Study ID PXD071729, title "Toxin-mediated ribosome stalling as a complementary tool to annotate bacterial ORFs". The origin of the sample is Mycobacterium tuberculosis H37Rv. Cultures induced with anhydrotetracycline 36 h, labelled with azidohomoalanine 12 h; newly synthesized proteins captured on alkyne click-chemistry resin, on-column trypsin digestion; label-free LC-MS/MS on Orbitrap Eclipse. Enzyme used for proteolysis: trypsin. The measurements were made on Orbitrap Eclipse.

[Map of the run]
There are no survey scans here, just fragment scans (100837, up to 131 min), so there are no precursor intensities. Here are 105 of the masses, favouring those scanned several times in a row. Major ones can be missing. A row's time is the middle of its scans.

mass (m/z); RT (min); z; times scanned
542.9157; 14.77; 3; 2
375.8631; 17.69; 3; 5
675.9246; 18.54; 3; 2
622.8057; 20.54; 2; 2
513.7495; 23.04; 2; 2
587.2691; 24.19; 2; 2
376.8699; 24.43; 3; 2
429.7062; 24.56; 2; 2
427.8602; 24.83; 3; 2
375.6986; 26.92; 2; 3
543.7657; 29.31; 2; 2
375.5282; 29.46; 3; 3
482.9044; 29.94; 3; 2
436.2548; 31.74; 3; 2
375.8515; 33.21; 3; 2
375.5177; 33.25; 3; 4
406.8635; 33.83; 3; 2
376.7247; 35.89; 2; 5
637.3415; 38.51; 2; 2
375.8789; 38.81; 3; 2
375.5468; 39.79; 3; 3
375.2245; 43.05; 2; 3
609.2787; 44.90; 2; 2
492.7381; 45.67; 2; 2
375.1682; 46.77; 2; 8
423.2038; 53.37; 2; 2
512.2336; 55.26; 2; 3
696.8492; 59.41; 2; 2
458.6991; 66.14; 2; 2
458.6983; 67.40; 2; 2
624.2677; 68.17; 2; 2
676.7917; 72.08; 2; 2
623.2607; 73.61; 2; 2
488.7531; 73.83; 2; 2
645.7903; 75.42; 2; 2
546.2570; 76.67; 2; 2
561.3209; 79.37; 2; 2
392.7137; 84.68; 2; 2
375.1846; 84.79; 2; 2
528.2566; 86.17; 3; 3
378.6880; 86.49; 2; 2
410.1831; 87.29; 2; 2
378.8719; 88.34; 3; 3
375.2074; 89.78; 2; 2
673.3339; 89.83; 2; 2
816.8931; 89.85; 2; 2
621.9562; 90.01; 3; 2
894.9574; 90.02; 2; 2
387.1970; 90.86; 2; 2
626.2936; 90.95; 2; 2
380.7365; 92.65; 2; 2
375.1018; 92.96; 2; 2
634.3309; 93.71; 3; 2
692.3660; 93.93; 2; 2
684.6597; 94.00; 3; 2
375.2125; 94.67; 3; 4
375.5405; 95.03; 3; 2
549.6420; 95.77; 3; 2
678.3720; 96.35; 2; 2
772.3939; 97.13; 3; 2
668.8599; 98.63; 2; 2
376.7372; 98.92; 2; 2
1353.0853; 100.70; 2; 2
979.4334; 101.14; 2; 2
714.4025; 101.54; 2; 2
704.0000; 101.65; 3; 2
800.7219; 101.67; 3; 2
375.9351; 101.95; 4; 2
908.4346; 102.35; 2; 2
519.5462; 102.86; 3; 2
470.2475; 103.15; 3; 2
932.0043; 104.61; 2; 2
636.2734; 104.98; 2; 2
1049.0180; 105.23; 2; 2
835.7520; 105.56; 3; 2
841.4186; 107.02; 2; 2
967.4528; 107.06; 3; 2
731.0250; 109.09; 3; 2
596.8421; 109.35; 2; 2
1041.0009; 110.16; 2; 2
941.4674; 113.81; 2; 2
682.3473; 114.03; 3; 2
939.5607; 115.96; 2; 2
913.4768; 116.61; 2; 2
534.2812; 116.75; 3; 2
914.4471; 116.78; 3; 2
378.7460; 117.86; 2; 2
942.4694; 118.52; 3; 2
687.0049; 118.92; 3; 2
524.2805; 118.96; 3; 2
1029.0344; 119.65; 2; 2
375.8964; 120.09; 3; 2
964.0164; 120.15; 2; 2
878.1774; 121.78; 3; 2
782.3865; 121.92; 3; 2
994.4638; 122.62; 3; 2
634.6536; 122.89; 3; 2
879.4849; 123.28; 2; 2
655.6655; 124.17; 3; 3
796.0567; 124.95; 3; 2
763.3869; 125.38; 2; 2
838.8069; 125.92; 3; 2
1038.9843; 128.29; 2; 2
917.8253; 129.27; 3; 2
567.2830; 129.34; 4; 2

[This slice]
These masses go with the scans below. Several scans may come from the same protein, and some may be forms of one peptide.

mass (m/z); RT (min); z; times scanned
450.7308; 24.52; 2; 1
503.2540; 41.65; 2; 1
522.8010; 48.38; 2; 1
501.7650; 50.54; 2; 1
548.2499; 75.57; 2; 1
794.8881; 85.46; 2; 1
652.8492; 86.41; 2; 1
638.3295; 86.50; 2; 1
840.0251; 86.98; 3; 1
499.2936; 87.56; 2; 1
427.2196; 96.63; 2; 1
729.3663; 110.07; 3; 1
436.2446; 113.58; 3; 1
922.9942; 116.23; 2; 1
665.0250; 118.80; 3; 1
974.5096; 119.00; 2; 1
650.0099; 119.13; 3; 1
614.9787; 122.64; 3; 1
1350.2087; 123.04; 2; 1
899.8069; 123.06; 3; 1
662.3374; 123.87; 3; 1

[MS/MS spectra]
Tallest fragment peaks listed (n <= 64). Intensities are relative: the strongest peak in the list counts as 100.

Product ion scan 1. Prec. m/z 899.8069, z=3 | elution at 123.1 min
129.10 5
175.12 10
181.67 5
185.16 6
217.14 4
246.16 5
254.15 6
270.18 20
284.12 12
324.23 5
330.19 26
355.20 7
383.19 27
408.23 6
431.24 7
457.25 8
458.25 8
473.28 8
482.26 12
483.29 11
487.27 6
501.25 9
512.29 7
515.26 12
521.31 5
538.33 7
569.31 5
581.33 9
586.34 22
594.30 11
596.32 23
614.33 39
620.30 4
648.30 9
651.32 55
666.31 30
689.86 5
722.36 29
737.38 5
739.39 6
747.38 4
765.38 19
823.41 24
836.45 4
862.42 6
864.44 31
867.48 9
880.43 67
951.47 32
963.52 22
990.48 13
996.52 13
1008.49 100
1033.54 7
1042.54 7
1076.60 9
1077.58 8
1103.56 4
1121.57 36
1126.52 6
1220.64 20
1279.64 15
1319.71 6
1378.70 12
Assignment: GVLMGGVPGVEPADVVVIGAGTAGYNAAR (almost certain)
Protein: Alanine dehydrogenase (ald, P9WQB1)
Marked peaks: 129.10 is a2, 175.12 is y1, 246.16 is y2, 254.15 is int(GVP), 270.18 is b3, 284.12 is int(PAD), 383.19 is int(PGVE), 431.24 is y4, 458.25 is b5, 482.26 is int(PADVV), 487.27 is a6, 515.26 is b6, 581.33 is int(PADVVV), 586.34 is a7, 594.30 is y5, 596.32 is b7-H2O, 614.33 is b7, 651.32 is y6, 722.36 is y7, 823.41 is y8, 862.42 is y9-H2O, 867.48 is b10, 880.43 is y9, 951.47 is y10, 990.48 is y11-H2O, 996.52 is b11, 1008.49 is y11, 1033.54 is y22-H2O^2, 1042.54 is y22^2, 1103.56 is y12-H2O, 1121.57 is y12, 1220.64 is y13, 1279.64 is b14, 1319.71 is y14, 1378.70 is b15

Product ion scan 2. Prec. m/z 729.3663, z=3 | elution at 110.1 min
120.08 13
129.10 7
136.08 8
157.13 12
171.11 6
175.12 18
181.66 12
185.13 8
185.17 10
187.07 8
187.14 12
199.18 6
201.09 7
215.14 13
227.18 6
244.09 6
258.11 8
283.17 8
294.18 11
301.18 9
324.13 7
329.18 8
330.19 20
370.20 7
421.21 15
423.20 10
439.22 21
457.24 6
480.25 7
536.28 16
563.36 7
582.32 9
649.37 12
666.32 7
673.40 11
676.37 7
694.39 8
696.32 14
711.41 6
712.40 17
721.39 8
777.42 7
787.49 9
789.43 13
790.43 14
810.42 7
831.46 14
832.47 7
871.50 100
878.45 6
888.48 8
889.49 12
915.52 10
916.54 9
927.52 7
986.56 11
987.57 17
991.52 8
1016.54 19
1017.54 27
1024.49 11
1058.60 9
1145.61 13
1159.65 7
Assignment: GHEVLIQAGAGEGSAITDADFK (highly likely)
Protein: Alanine dehydrogenase (ald, P9WQB1)
Marked peaks: 120.08 is immonium F, 129.10 is y1-H2O, 294.18 is y2, 324.13 is b3, 423.20 is b4, 480.25 is y4, 536.28 is b5, 649.37 is b6, 696.32 is y6, 777.42 is b7, 1024.49 is y10

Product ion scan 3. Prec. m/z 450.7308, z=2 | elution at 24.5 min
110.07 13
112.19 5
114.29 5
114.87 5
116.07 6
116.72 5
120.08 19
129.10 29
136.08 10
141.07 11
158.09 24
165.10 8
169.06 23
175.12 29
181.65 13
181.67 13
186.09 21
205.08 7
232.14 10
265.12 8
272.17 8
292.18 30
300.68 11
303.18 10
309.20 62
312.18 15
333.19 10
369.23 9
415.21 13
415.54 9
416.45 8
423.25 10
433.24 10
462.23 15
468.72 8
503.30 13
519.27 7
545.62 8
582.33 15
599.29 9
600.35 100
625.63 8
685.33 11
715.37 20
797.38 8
Assignment: NADPTVAGR (almost certain)
Protein: Probable ATP-dependent helicase Lhr (Large helicase-related protein) (lhr, P96901)
Marked peaks: 158.09 is a2, 169.06 is b2-NH3, 175.12 is y1, 186.09 is b2, 232.14 is y2, 300.68 is y6^2, 303.18 is y3, 503.30 is y5, 582.33 is y6-H2O, 600.35 is y6, 715.37 is y7

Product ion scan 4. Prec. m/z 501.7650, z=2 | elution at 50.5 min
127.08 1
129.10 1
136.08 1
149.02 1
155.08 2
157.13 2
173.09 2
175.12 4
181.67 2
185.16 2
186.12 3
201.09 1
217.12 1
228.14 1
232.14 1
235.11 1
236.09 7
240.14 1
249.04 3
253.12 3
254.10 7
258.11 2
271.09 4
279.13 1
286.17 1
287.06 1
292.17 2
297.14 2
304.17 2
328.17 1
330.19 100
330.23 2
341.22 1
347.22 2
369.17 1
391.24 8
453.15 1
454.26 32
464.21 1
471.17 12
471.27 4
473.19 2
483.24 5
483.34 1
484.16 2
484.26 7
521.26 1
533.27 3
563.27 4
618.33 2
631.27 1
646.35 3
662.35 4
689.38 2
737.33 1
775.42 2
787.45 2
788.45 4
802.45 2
Assignment: AEGVLSVDGR (highly likely)
Protein: Possible DNA-methyltransferase (Modification methylase) (Rv3204, O05862)
Marked peaks: 173.09 is a2, 175.12 is y1, 201.09 is b2, 232.14 is y2, 258.11 is b3, 533.27 is y5, 646.35 is y6, 802.45 is y8
Probably mixed in: AGVLVVSSDR/2 at m/z 501.78, with 228.14 is b3, 341.22 is b4, 464.21 is y4, 662.35 is y6

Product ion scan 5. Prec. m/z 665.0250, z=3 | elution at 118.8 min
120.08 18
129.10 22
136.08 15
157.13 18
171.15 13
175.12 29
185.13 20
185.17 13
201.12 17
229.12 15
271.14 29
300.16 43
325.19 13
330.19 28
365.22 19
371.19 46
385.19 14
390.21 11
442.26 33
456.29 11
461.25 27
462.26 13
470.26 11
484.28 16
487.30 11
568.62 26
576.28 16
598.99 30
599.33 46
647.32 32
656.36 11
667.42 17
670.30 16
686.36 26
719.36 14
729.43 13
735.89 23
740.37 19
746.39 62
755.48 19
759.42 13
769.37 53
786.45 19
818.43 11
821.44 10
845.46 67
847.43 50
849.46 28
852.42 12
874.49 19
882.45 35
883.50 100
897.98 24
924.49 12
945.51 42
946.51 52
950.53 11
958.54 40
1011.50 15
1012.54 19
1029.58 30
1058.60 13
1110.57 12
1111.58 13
Assignment: HQGM[+15.9949]SIVLVEPGPGLTVSR (almost certain)
Protein: Probable acyl-CoA dehydrogenase FadE3 (fadE3, P96397)
Marked peaks: 175.12 is y1, 325.19 is int(GPGL), 365.22 is y7^2, 385.19 is b7^2, 442.26 is y9^2, 670.30 is b6, 729.43 is y7, 769.37 is b7, 786.45 is y8, 882.45 is b8, 883.50 is y9, 1012.54 is y10, 1110.57 is b10, 1111.58 is b10 iso1
Probably mixed in: ADIALVVADAGWK/2 at m/z 664.87, with 300.16 is b3, 371.19 is b4, 390.21 is y3, 461.25 is y4, 484.28 is b5, 576.28 is y5, 647.32 is y6, 746.39 is y7, 845.46 is y8, 958.54 is y9, 1029.58 is y10

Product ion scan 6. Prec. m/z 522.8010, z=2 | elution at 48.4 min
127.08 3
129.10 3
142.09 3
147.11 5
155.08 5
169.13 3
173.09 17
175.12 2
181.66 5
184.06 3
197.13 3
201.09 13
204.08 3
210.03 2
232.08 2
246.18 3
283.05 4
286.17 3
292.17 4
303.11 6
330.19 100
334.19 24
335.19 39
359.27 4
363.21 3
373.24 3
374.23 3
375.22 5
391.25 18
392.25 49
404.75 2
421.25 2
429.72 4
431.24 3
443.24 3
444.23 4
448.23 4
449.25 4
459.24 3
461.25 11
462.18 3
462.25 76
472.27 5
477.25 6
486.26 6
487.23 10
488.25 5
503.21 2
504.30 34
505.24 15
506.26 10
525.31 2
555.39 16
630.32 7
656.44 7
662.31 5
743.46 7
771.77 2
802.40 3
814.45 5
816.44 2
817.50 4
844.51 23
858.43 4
Assignment: AETSTPVLVK (highly likely)
Protein: Dihydroorotate dehydrogenase (quinone) (pyrD, P9WHL1)
Marked peaks: 129.10 is y1-H2O, 147.11 is y1, 173.09 is a2, 201.09 is b2, 246.18 is y2, 359.27 is y3, 555.39 is y5, 656.44 is y6, 743.46 is y7, 844.51 is y8

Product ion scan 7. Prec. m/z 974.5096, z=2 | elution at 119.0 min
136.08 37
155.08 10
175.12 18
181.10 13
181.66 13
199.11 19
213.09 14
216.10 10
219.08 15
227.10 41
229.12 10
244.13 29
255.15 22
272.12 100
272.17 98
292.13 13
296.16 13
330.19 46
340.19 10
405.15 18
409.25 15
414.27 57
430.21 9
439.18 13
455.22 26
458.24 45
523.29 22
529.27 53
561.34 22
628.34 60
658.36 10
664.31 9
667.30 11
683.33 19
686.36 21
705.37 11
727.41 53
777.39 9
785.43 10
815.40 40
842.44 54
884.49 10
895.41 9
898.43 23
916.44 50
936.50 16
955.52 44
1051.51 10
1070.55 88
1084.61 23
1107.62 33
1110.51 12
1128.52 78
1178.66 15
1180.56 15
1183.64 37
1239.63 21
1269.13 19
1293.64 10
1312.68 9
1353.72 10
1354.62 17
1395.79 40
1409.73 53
Assignment: ALGVATAALEDSLAYAQQR (more likely than not); else M[+15.9949]AADFPTISLVNSVNPVR with an M+1 precursor (less likely)
More than one sequence is compatible with the scan.
Protein: Probable acyl-CoA dehydrogenase FadE3 (fadE3, P96397), if the peptide is right
Marked peaks under the best match: 136.08 is immonium Y, 175.12 is y1, 936.50 is y8, 1051.51 is y9, 1180.56 is y10, 1293.64 is y11
Probably mixed in: DGVIPPTLNYETPDPEIDLDVVAGEPR/3 at m/z 974.49, with 272.12 is b3, 272.17 is y2, 458.24 is y4, 529.27 is y5, 628.34 is y6, 727.41 is y7, 842.44 is y8, 955.52 is y9, 1070.55 is b10, 1183.64 is y11, 1312.68 is y12, 1409.73 is y13

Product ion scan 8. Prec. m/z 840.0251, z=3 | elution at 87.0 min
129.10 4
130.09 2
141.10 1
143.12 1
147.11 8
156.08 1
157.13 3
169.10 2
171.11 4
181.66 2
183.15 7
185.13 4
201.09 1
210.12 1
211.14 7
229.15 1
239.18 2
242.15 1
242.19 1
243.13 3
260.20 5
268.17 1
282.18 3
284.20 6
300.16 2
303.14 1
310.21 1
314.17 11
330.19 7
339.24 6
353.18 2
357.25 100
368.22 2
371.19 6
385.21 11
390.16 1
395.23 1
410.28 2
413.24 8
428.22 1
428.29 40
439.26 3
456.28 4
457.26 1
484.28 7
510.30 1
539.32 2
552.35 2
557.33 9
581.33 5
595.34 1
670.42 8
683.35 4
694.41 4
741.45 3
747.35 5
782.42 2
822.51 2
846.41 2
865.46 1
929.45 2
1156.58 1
Assignment: no peptide assigned

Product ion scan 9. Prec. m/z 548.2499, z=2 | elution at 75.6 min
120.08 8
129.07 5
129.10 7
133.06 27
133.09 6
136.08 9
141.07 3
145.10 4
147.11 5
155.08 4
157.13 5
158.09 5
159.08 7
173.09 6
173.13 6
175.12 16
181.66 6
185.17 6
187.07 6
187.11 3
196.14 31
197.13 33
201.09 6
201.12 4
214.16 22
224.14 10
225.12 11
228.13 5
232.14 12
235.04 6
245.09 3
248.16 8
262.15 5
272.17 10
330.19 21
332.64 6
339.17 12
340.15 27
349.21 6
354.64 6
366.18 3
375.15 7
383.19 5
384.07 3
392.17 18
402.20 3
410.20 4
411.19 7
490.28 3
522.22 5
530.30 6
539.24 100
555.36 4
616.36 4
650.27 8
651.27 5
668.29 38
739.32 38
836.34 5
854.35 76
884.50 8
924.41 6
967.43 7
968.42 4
Assignment: QLDAEFC[+57.0215]GR (almost certain)
Protein: Alanine dehydrogenase (ald, P9WQB1)
Marked peaks: 120.08 is immonium F, 158.09 is y1-NH3, 159.08 is int(DA-CO), 173.09 is int(AE-CO), 175.12 is y1, 187.07 is int(DA), 201.09 is int(AE), 214.16 is a2, 224.14 is b2-H2O, 225.12 is b2-NH3, 232.14 is y2, 339.17 is b3-H2O, 340.15 is b3-NH3, 375.15 is y3-NH3, 392.17 is y3, 410.20 is b4-H2O, 411.19 is b4-NH3, 522.22 is y4-NH3, 539.24 is y4, 650.27 is y5-H2O, 668.29 is y5, 739.32 is y6, 836.34 is y7-H2O, 854.35 is y7, 967.43 is y8

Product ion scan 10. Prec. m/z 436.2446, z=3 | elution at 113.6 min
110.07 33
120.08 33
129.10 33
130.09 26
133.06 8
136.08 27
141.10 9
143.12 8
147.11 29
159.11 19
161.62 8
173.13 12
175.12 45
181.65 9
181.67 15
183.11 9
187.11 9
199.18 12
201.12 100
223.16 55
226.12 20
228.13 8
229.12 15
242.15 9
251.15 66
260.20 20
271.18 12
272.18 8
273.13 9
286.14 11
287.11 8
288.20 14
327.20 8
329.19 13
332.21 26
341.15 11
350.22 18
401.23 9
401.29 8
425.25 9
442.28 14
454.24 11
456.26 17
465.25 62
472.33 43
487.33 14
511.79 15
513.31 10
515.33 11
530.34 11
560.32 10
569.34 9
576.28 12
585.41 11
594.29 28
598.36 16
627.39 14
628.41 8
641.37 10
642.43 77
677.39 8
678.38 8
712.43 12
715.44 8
Assignment: no confident match

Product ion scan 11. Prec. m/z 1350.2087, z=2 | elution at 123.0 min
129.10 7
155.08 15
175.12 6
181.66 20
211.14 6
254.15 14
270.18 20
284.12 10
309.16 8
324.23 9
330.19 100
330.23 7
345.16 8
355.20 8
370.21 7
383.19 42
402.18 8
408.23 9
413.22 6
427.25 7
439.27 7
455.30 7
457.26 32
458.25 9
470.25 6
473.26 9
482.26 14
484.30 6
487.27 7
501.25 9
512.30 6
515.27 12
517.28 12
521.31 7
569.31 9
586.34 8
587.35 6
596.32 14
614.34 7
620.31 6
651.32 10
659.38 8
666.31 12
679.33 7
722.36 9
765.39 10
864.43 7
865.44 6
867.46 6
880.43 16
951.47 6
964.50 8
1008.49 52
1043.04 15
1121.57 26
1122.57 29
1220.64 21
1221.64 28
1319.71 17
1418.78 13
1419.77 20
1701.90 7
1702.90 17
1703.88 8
Assignment: GVLMGGVPGVEPADVVVIGAGTAGYNAAR with an M+2 precursor (almost certain)
Protein: Alanine dehydrogenase (ald, P9WQB1)
Marked peaks: 129.10 is a2, 175.12 is y1, 254.15 is int(GVP), 270.18 is b3, 284.12 is int(PAD), 345.16 is int(MGGV), 383.19 is int(PGVE), 413.22 is y4-H2O, 482.26 is int(PADVV), 487.27 is a6, 515.27 is b6, 586.34 is a7, 596.32 is b7-H2O, 614.34 is b7, 651.32 is y6, 722.36 is y7, 880.43 is y9, 951.47 is y10, 1008.49 is y11, 1121.57 is y12, 1122.57 is y12 iso1, 1220.64 is y13, 1221.64 is y13 iso1, 1319.71 is y14, 1418.78 is y15, 1419.77 is y15 iso1, 1701.90 is y18, 1702.90 is y18 iso1

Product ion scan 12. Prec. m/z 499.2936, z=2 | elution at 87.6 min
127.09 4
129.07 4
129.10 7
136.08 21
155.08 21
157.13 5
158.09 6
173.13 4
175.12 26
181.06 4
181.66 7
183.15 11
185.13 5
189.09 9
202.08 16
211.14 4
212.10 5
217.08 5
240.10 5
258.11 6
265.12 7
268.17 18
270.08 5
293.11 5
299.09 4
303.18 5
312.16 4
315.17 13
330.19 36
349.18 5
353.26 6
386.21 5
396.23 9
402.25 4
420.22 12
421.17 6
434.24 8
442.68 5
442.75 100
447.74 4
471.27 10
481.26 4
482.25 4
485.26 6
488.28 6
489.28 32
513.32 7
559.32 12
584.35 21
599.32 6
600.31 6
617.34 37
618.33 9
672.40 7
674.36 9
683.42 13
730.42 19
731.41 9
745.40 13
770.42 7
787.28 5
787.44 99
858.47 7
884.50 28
Assignment: LPGLQSVQR (almost certain)
Protein: Glutamyl-tRNA reductase (hemA, P9WMP7)
Marked peaks: 127.09 is int(PG-CO), 155.08 is int(PG), 158.09 is y1-NH3, 175.12 is y1, 183.15 is a2, 211.14 is b2, 268.17 is b3, 303.18 is y2, 315.17 is int(QSV), 396.23 is int(PGLQ), 402.25 is y3, 434.24 is y8-NH3^2, 442.75 is y8^2, 471.27 is y4-H2O, 489.28 is y4, 599.32 is y5-H2O, 600.31 is y5-NH3, 617.34 is y5, 730.42 is y6, 770.42 is y7-NH3, 787.44 is y7, 884.50 is y8

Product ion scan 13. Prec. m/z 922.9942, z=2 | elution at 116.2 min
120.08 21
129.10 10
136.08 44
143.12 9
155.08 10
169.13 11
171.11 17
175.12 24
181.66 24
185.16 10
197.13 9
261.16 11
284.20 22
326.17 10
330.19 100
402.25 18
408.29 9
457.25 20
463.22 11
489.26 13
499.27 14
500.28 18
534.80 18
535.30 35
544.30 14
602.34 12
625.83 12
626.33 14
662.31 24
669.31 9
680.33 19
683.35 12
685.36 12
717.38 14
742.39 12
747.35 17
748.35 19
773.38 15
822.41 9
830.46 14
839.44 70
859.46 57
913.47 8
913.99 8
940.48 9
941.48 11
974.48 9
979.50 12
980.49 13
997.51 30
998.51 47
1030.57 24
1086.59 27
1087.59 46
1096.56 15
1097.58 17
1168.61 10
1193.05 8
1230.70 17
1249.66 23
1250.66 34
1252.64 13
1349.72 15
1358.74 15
Assignment: IANGMGATVTVLDINIDK (highly likely)
Protein: Alanine dehydrogenase (ald, P9WQB1)
Marked peaks: 129.10 is y1-H2O, 489.26 is y4, 602.34 is y5, 717.38 is y6, 822.41 is y16-NH3^2, 830.46 is y7, 913.99 is p-H2O^2, 997.51 is b11-H2O, 998.51 is b11-NH3, 1030.57 is y9, 1230.70 is y11, 1358.74 is y13
Probably mixed in: IPLPGPGPGQTAYVFTAVGTPGPADVQR/3 at m/z 921.82, with 175.12 is y1, 402.25 is y3, 685.36 is y6, 839.44 is y8, 940.48 is y9, 1086.59 is b12, 1096.56 is y11, 1249.66 is b13

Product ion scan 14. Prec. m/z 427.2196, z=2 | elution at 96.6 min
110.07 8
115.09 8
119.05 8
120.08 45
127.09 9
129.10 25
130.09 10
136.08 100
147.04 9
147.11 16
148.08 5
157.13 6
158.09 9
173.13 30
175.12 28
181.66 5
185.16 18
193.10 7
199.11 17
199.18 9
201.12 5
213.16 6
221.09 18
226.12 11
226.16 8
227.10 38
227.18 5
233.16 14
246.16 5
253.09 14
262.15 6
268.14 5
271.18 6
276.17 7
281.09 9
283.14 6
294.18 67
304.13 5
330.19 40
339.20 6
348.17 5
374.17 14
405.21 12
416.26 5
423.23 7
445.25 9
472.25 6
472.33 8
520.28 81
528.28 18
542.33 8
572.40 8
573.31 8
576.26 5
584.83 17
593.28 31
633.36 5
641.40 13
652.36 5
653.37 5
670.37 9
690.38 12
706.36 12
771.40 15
Assignment: FEPHPAR (highly likely)
Protein: Probable oxidoreductase (Rv0765c, I6WZD9)
Marked peaks: 110.07 is immonium H, 120.08 is immonium F, 158.09 is y1-NH3, 175.12 is y1, 246.16 is y2, 374.17 is b3, 706.36 is y6

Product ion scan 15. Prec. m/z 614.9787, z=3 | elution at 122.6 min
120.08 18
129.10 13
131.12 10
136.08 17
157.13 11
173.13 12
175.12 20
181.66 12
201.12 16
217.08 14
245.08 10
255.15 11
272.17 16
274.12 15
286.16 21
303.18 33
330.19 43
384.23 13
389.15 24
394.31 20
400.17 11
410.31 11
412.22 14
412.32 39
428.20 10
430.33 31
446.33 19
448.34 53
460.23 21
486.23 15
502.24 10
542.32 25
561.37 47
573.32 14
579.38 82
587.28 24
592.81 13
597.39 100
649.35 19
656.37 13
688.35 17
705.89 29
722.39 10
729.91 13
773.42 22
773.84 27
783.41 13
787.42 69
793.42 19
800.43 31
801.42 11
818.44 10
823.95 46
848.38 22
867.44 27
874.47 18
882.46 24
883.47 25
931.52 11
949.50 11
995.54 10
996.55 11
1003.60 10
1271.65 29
Assignment: DEATRPLVIC[+57.0215]DLGMPR (highly likely)
Protein: Glutamyl-tRNA reductase (hemA, P9WMP7)
Marked peaks: 175.12 is y1, 217.08 is a2, 245.08 is b2, 255.15 is y2-NH3, 272.17 is y2, 460.23 is y4, 573.32 is y5, 688.35 is y6, 783.41 is b7, 848.38 is y7, 882.46 is b8, 883.47 is b8 iso1, 995.54 is b9

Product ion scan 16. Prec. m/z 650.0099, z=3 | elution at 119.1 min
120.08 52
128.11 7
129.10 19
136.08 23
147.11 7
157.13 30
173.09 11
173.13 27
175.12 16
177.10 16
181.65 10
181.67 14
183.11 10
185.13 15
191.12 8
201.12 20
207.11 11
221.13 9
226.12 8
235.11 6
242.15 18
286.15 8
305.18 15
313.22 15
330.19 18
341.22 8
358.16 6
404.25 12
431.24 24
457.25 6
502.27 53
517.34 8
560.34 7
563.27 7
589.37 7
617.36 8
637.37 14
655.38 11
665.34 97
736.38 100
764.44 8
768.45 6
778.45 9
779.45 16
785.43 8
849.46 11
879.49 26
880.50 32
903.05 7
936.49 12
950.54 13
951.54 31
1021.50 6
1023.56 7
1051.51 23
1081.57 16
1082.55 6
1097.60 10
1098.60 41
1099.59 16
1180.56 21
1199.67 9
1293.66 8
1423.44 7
Assignment: ALGVATAALEDSLAYAQQR (almost certain)
Protein: Probable acyl-CoA dehydrogenase FadE3 (fadE3, P96397)
Marked peaks: 136.08 is immonium Y, 157.13 is a2, 173.09 is int(AT), 173.13 is int(SL-CO), 175.12 is y1, 183.11 is int(SL-H2O), 185.13 is b2, 201.12 is int(SL), 207.11 is int(AY-CO), 235.11 is int(AY), 242.15 is b3, 286.15 is y2-NH3, 313.22 is a4, 341.22 is b4, 358.16 is int(LED), 431.24 is y3, 502.27 is y4, 637.37 is b8-H2O, 655.38 is b8, 665.34 is y5, 736.38 is y6, 768.45 is b9, 849.46 is y7, 879.49 is b10-H2O, 936.49 is y8, 1051.51 is y9, 1081.57 is b12-H2O, 1180.56 is y10, 1293.66 is y11

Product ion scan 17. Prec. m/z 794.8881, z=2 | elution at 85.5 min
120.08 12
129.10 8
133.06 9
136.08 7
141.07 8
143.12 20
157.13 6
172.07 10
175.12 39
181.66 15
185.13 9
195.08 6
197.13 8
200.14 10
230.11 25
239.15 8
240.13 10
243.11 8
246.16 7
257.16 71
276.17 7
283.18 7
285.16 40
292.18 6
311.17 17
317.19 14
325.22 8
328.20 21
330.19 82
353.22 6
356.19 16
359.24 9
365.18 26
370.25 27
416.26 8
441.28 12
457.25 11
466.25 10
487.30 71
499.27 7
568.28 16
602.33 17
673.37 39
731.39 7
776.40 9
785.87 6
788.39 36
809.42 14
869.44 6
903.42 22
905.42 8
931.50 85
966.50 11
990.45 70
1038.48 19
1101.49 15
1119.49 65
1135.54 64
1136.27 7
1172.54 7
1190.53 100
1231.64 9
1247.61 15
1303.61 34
Assignment: GGGILAESDDADAVAAR with an M+1 precursor (highly likely)
Protein: Catechol O-methyltransferase (Rv0187, O07431)
Marked peaks: 157.13 is int(LA-CO), 172.07 is b3, 175.12 is y1, 185.13 is int(LA), 246.16 is y2, 257.16 is a4, 285.16 is b4, 317.19 is y3, 416.26 is y4, 487.30 is y5, 602.33 is y6, 673.37 is y7, 785.87 is p-NH3^2, 788.39 is y8, 903.42 is y9, 990.45 is y10, 1119.49 is y11, 1190.53 is y12, 1303.61 is y13

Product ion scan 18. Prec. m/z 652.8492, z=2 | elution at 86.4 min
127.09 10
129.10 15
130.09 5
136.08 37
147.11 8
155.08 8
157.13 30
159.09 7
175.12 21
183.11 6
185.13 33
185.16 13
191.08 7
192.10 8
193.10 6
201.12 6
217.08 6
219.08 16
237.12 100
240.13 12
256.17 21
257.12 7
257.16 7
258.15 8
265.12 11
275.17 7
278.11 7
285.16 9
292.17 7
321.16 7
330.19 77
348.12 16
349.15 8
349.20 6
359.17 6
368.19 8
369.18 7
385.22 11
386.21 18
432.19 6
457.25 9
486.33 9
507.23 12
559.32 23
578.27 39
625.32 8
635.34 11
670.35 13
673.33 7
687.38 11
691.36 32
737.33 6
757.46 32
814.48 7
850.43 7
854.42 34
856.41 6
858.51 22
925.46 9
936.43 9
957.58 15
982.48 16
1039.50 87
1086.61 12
Assignment: M[+15.9949]AEVTPTVTALR (highly likely)
Protein: Glutamyl-tRNA reductase (hemA, P9WMP7)
Marked peaks: 155.08 is b2-CH4SO, 175.12 is y1, 191.08 is a2, 219.08 is b2, 348.12 is b3, 757.46 is y7, 858.51 is y8, 957.58 is y9, 1086.61 is y10
Probably mixed in: TYGGAYIAMNSR/2 at m/z 652.31, with 265.12 is b2, 507.23 is y4, 578.27 is y5, 691.36 is y6, 854.42 is y7, 925.46 is y8, 982.48 is y9, 1039.50 is y10

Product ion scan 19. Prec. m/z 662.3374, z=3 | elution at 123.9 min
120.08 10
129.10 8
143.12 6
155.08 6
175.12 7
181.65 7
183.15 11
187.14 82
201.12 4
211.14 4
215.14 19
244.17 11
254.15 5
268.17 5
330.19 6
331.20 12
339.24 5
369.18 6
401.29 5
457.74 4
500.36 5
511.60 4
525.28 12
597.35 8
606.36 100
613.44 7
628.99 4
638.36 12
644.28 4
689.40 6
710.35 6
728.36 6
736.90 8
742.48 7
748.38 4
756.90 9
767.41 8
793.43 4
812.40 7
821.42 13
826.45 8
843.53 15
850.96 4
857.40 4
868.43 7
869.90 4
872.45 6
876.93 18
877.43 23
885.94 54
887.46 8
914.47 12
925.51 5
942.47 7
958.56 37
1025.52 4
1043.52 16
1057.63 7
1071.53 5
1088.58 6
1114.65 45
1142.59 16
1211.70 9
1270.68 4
Assignment: TLEENQKVEFEIGHSPK (almost certain)
Protein: Probable cold shock protein A (cspA, P9WP75)
Marked peaks: 120.08 is immonium F, 129.10 is y1-H2O, 187.14 is a2, 215.14 is b2, 244.17 is y2, 331.20 is y3, 457.74 is y8^2, 525.28 is y5, 638.36 is y6, 748.38 is y13-NH3^2, 756.90 is y13^2, 767.41 is y7, 812.40 is y14-H2O^2, 821.42 is y14^2, 876.93 is y15-H2O^2, 877.43 is y15-NH3^2, 885.94 is y15^2, 914.47 is y8, 1025.52 is y9-H2O, 1043.52 is y9, 1071.53 is b9, 1142.59 is y10, 1270.68 is y11
Probably mixed in: LPGVDTELVILR/2 at m/z 662.90, with 175.12 is y1, 211.14 is b2, 268.17 is b3, 401.29 is y3, 500.36 is y4, 613.44 is y5, 742.48 is y6, 843.53 is y7, 958.56 is y8, 1057.63 is y9, 1114.65 is y10, 1211.70 is y11

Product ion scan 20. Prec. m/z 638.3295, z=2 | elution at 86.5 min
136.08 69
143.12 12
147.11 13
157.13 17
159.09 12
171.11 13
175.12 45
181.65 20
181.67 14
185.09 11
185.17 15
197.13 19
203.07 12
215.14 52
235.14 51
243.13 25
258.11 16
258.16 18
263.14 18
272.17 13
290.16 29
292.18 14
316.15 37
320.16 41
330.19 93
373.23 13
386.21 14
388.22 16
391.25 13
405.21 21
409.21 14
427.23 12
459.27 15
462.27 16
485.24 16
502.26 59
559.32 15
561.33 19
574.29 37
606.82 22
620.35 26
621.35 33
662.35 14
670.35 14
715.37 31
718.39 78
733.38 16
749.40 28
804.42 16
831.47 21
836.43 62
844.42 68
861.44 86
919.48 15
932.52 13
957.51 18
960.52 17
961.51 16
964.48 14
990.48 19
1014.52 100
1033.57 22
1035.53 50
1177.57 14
Assignment: SDLVGAATSVAER (almost certain)
Protein: Probable fatty-acid-CoA ligase FadD36 (Fatty-acid-CoA synthetase) (Fatty-acid-CoA synthase) (fadD36, O05295)
Marked peaks: 175.12 is y1, 203.07 is b2, 316.15 is b3, 662.35 is y6, 715.37 is b8, 733.38 is y7, 804.42 is y8, 844.42 is y9-NH3, 861.44 is y9, 960.52 is y10
Probably mixed in: VYGIENVPTER/2 at m/z 638.83, with 263.14 is b2, 320.16 is b3, 405.21 is y3, 502.26 is y4, 957.51 is y8, 1014.52 is y9

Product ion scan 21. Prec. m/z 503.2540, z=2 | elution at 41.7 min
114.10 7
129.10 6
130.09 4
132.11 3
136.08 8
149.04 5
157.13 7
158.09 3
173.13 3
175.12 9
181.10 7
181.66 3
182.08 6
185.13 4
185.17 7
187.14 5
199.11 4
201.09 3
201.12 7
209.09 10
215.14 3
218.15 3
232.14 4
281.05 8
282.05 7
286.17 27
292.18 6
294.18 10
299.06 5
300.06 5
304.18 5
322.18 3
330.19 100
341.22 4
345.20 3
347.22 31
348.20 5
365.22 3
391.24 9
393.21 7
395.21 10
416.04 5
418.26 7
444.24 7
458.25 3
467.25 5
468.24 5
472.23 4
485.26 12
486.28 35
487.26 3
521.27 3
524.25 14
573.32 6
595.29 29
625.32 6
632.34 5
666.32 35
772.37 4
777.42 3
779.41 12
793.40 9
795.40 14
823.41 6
Assignment: EPIAAEYGR (almost certain)
Protein: Alanine dehydrogenase (ald, P9WQB1)
Marked peaks: 136.08 is immonium Y, 158.09 is y1-NH3, 175.12 is y1, 199.11 is a2, 209.09 is b2-H2O, 232.14 is y2, 322.18 is b3-H2O, 393.21 is b4-H2O, 395.21 is y3, 524.25 is y4, 595.29 is y5, 666.32 is y6, 779.41 is y7

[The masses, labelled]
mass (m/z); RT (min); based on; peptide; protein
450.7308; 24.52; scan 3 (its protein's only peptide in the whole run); NADPTVAGR; lhr (rests on one peptide)
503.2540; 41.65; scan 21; EPIAAEYGR; ald
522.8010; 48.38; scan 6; AETSTPVLVK; pyrD
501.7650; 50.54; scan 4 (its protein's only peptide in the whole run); AEGVLSVDGR; Possible DNA-methyltransferase (Modification methylase) (O05862) (rests on one peptide)
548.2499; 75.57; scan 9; QLDAEFC[+57.0215]GR; ald
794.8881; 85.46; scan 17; GGGILAESDDADAVAAR with an M+1 precursor; Rv0187
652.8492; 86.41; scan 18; M[+15.9949]AEVTPTVTALR; hemA
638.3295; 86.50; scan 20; SDLVGAATSVAER; fadD36
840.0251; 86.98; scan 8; unknown; -
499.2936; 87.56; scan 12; LPGLQSVQR; hemA
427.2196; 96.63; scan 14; FEPHPAR; Probable oxidoreductase (I6WZD9)
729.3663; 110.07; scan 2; GHEVLIQAGAGEGSAITDADFK; ald
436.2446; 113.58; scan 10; unknown; -
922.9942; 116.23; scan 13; IANGMGATVTVLDINIDK; ald
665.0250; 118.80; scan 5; HQGM[+15.9949]SIVLVEPGPGLTVSR; fadE3
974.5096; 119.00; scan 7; ALGVATAALEDSLAYAQQR (uncertain); fadE3, if the peptide is right
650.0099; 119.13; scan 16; ALGVATAALEDSLAYAQQR; fadE3
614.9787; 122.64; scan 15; DEATRPLVIC[+57.0215]DLGMPR; hemA
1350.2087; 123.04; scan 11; GVLMGGVPGVEPADVVVIGAGTAGYNAAR with an M+2 precursor; ald
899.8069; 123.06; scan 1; GVLMGGVPGVEPADVVVIGAGTAGYNAAR; ald
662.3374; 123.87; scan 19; TLEENQKVEFEIGHSPK; cspA

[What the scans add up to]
- Scans 1, 2, 9, 11, 13 and 21: 5 peptides of Alanine dehydrogenase (ald, P9WQB1). These scans cover residues 30-51, 76-84, 157-203 and 206-214 of its 371 residues.
- Scans 5 and 16: 2 peptides of Probable acyl-CoA dehydrogenase FadE3 (fadE3, P96397). These scans cover residues 183-201 and 255-273 of its 357 residues. Scan 7 may belong here too.
- Scans 12, 15 and 18: 3 peptides of Glutamyl-tRNA reductase (hemA, P9WMP7). These scans cover residues 277-292, 345-356 and 374-382 of its 468 residues.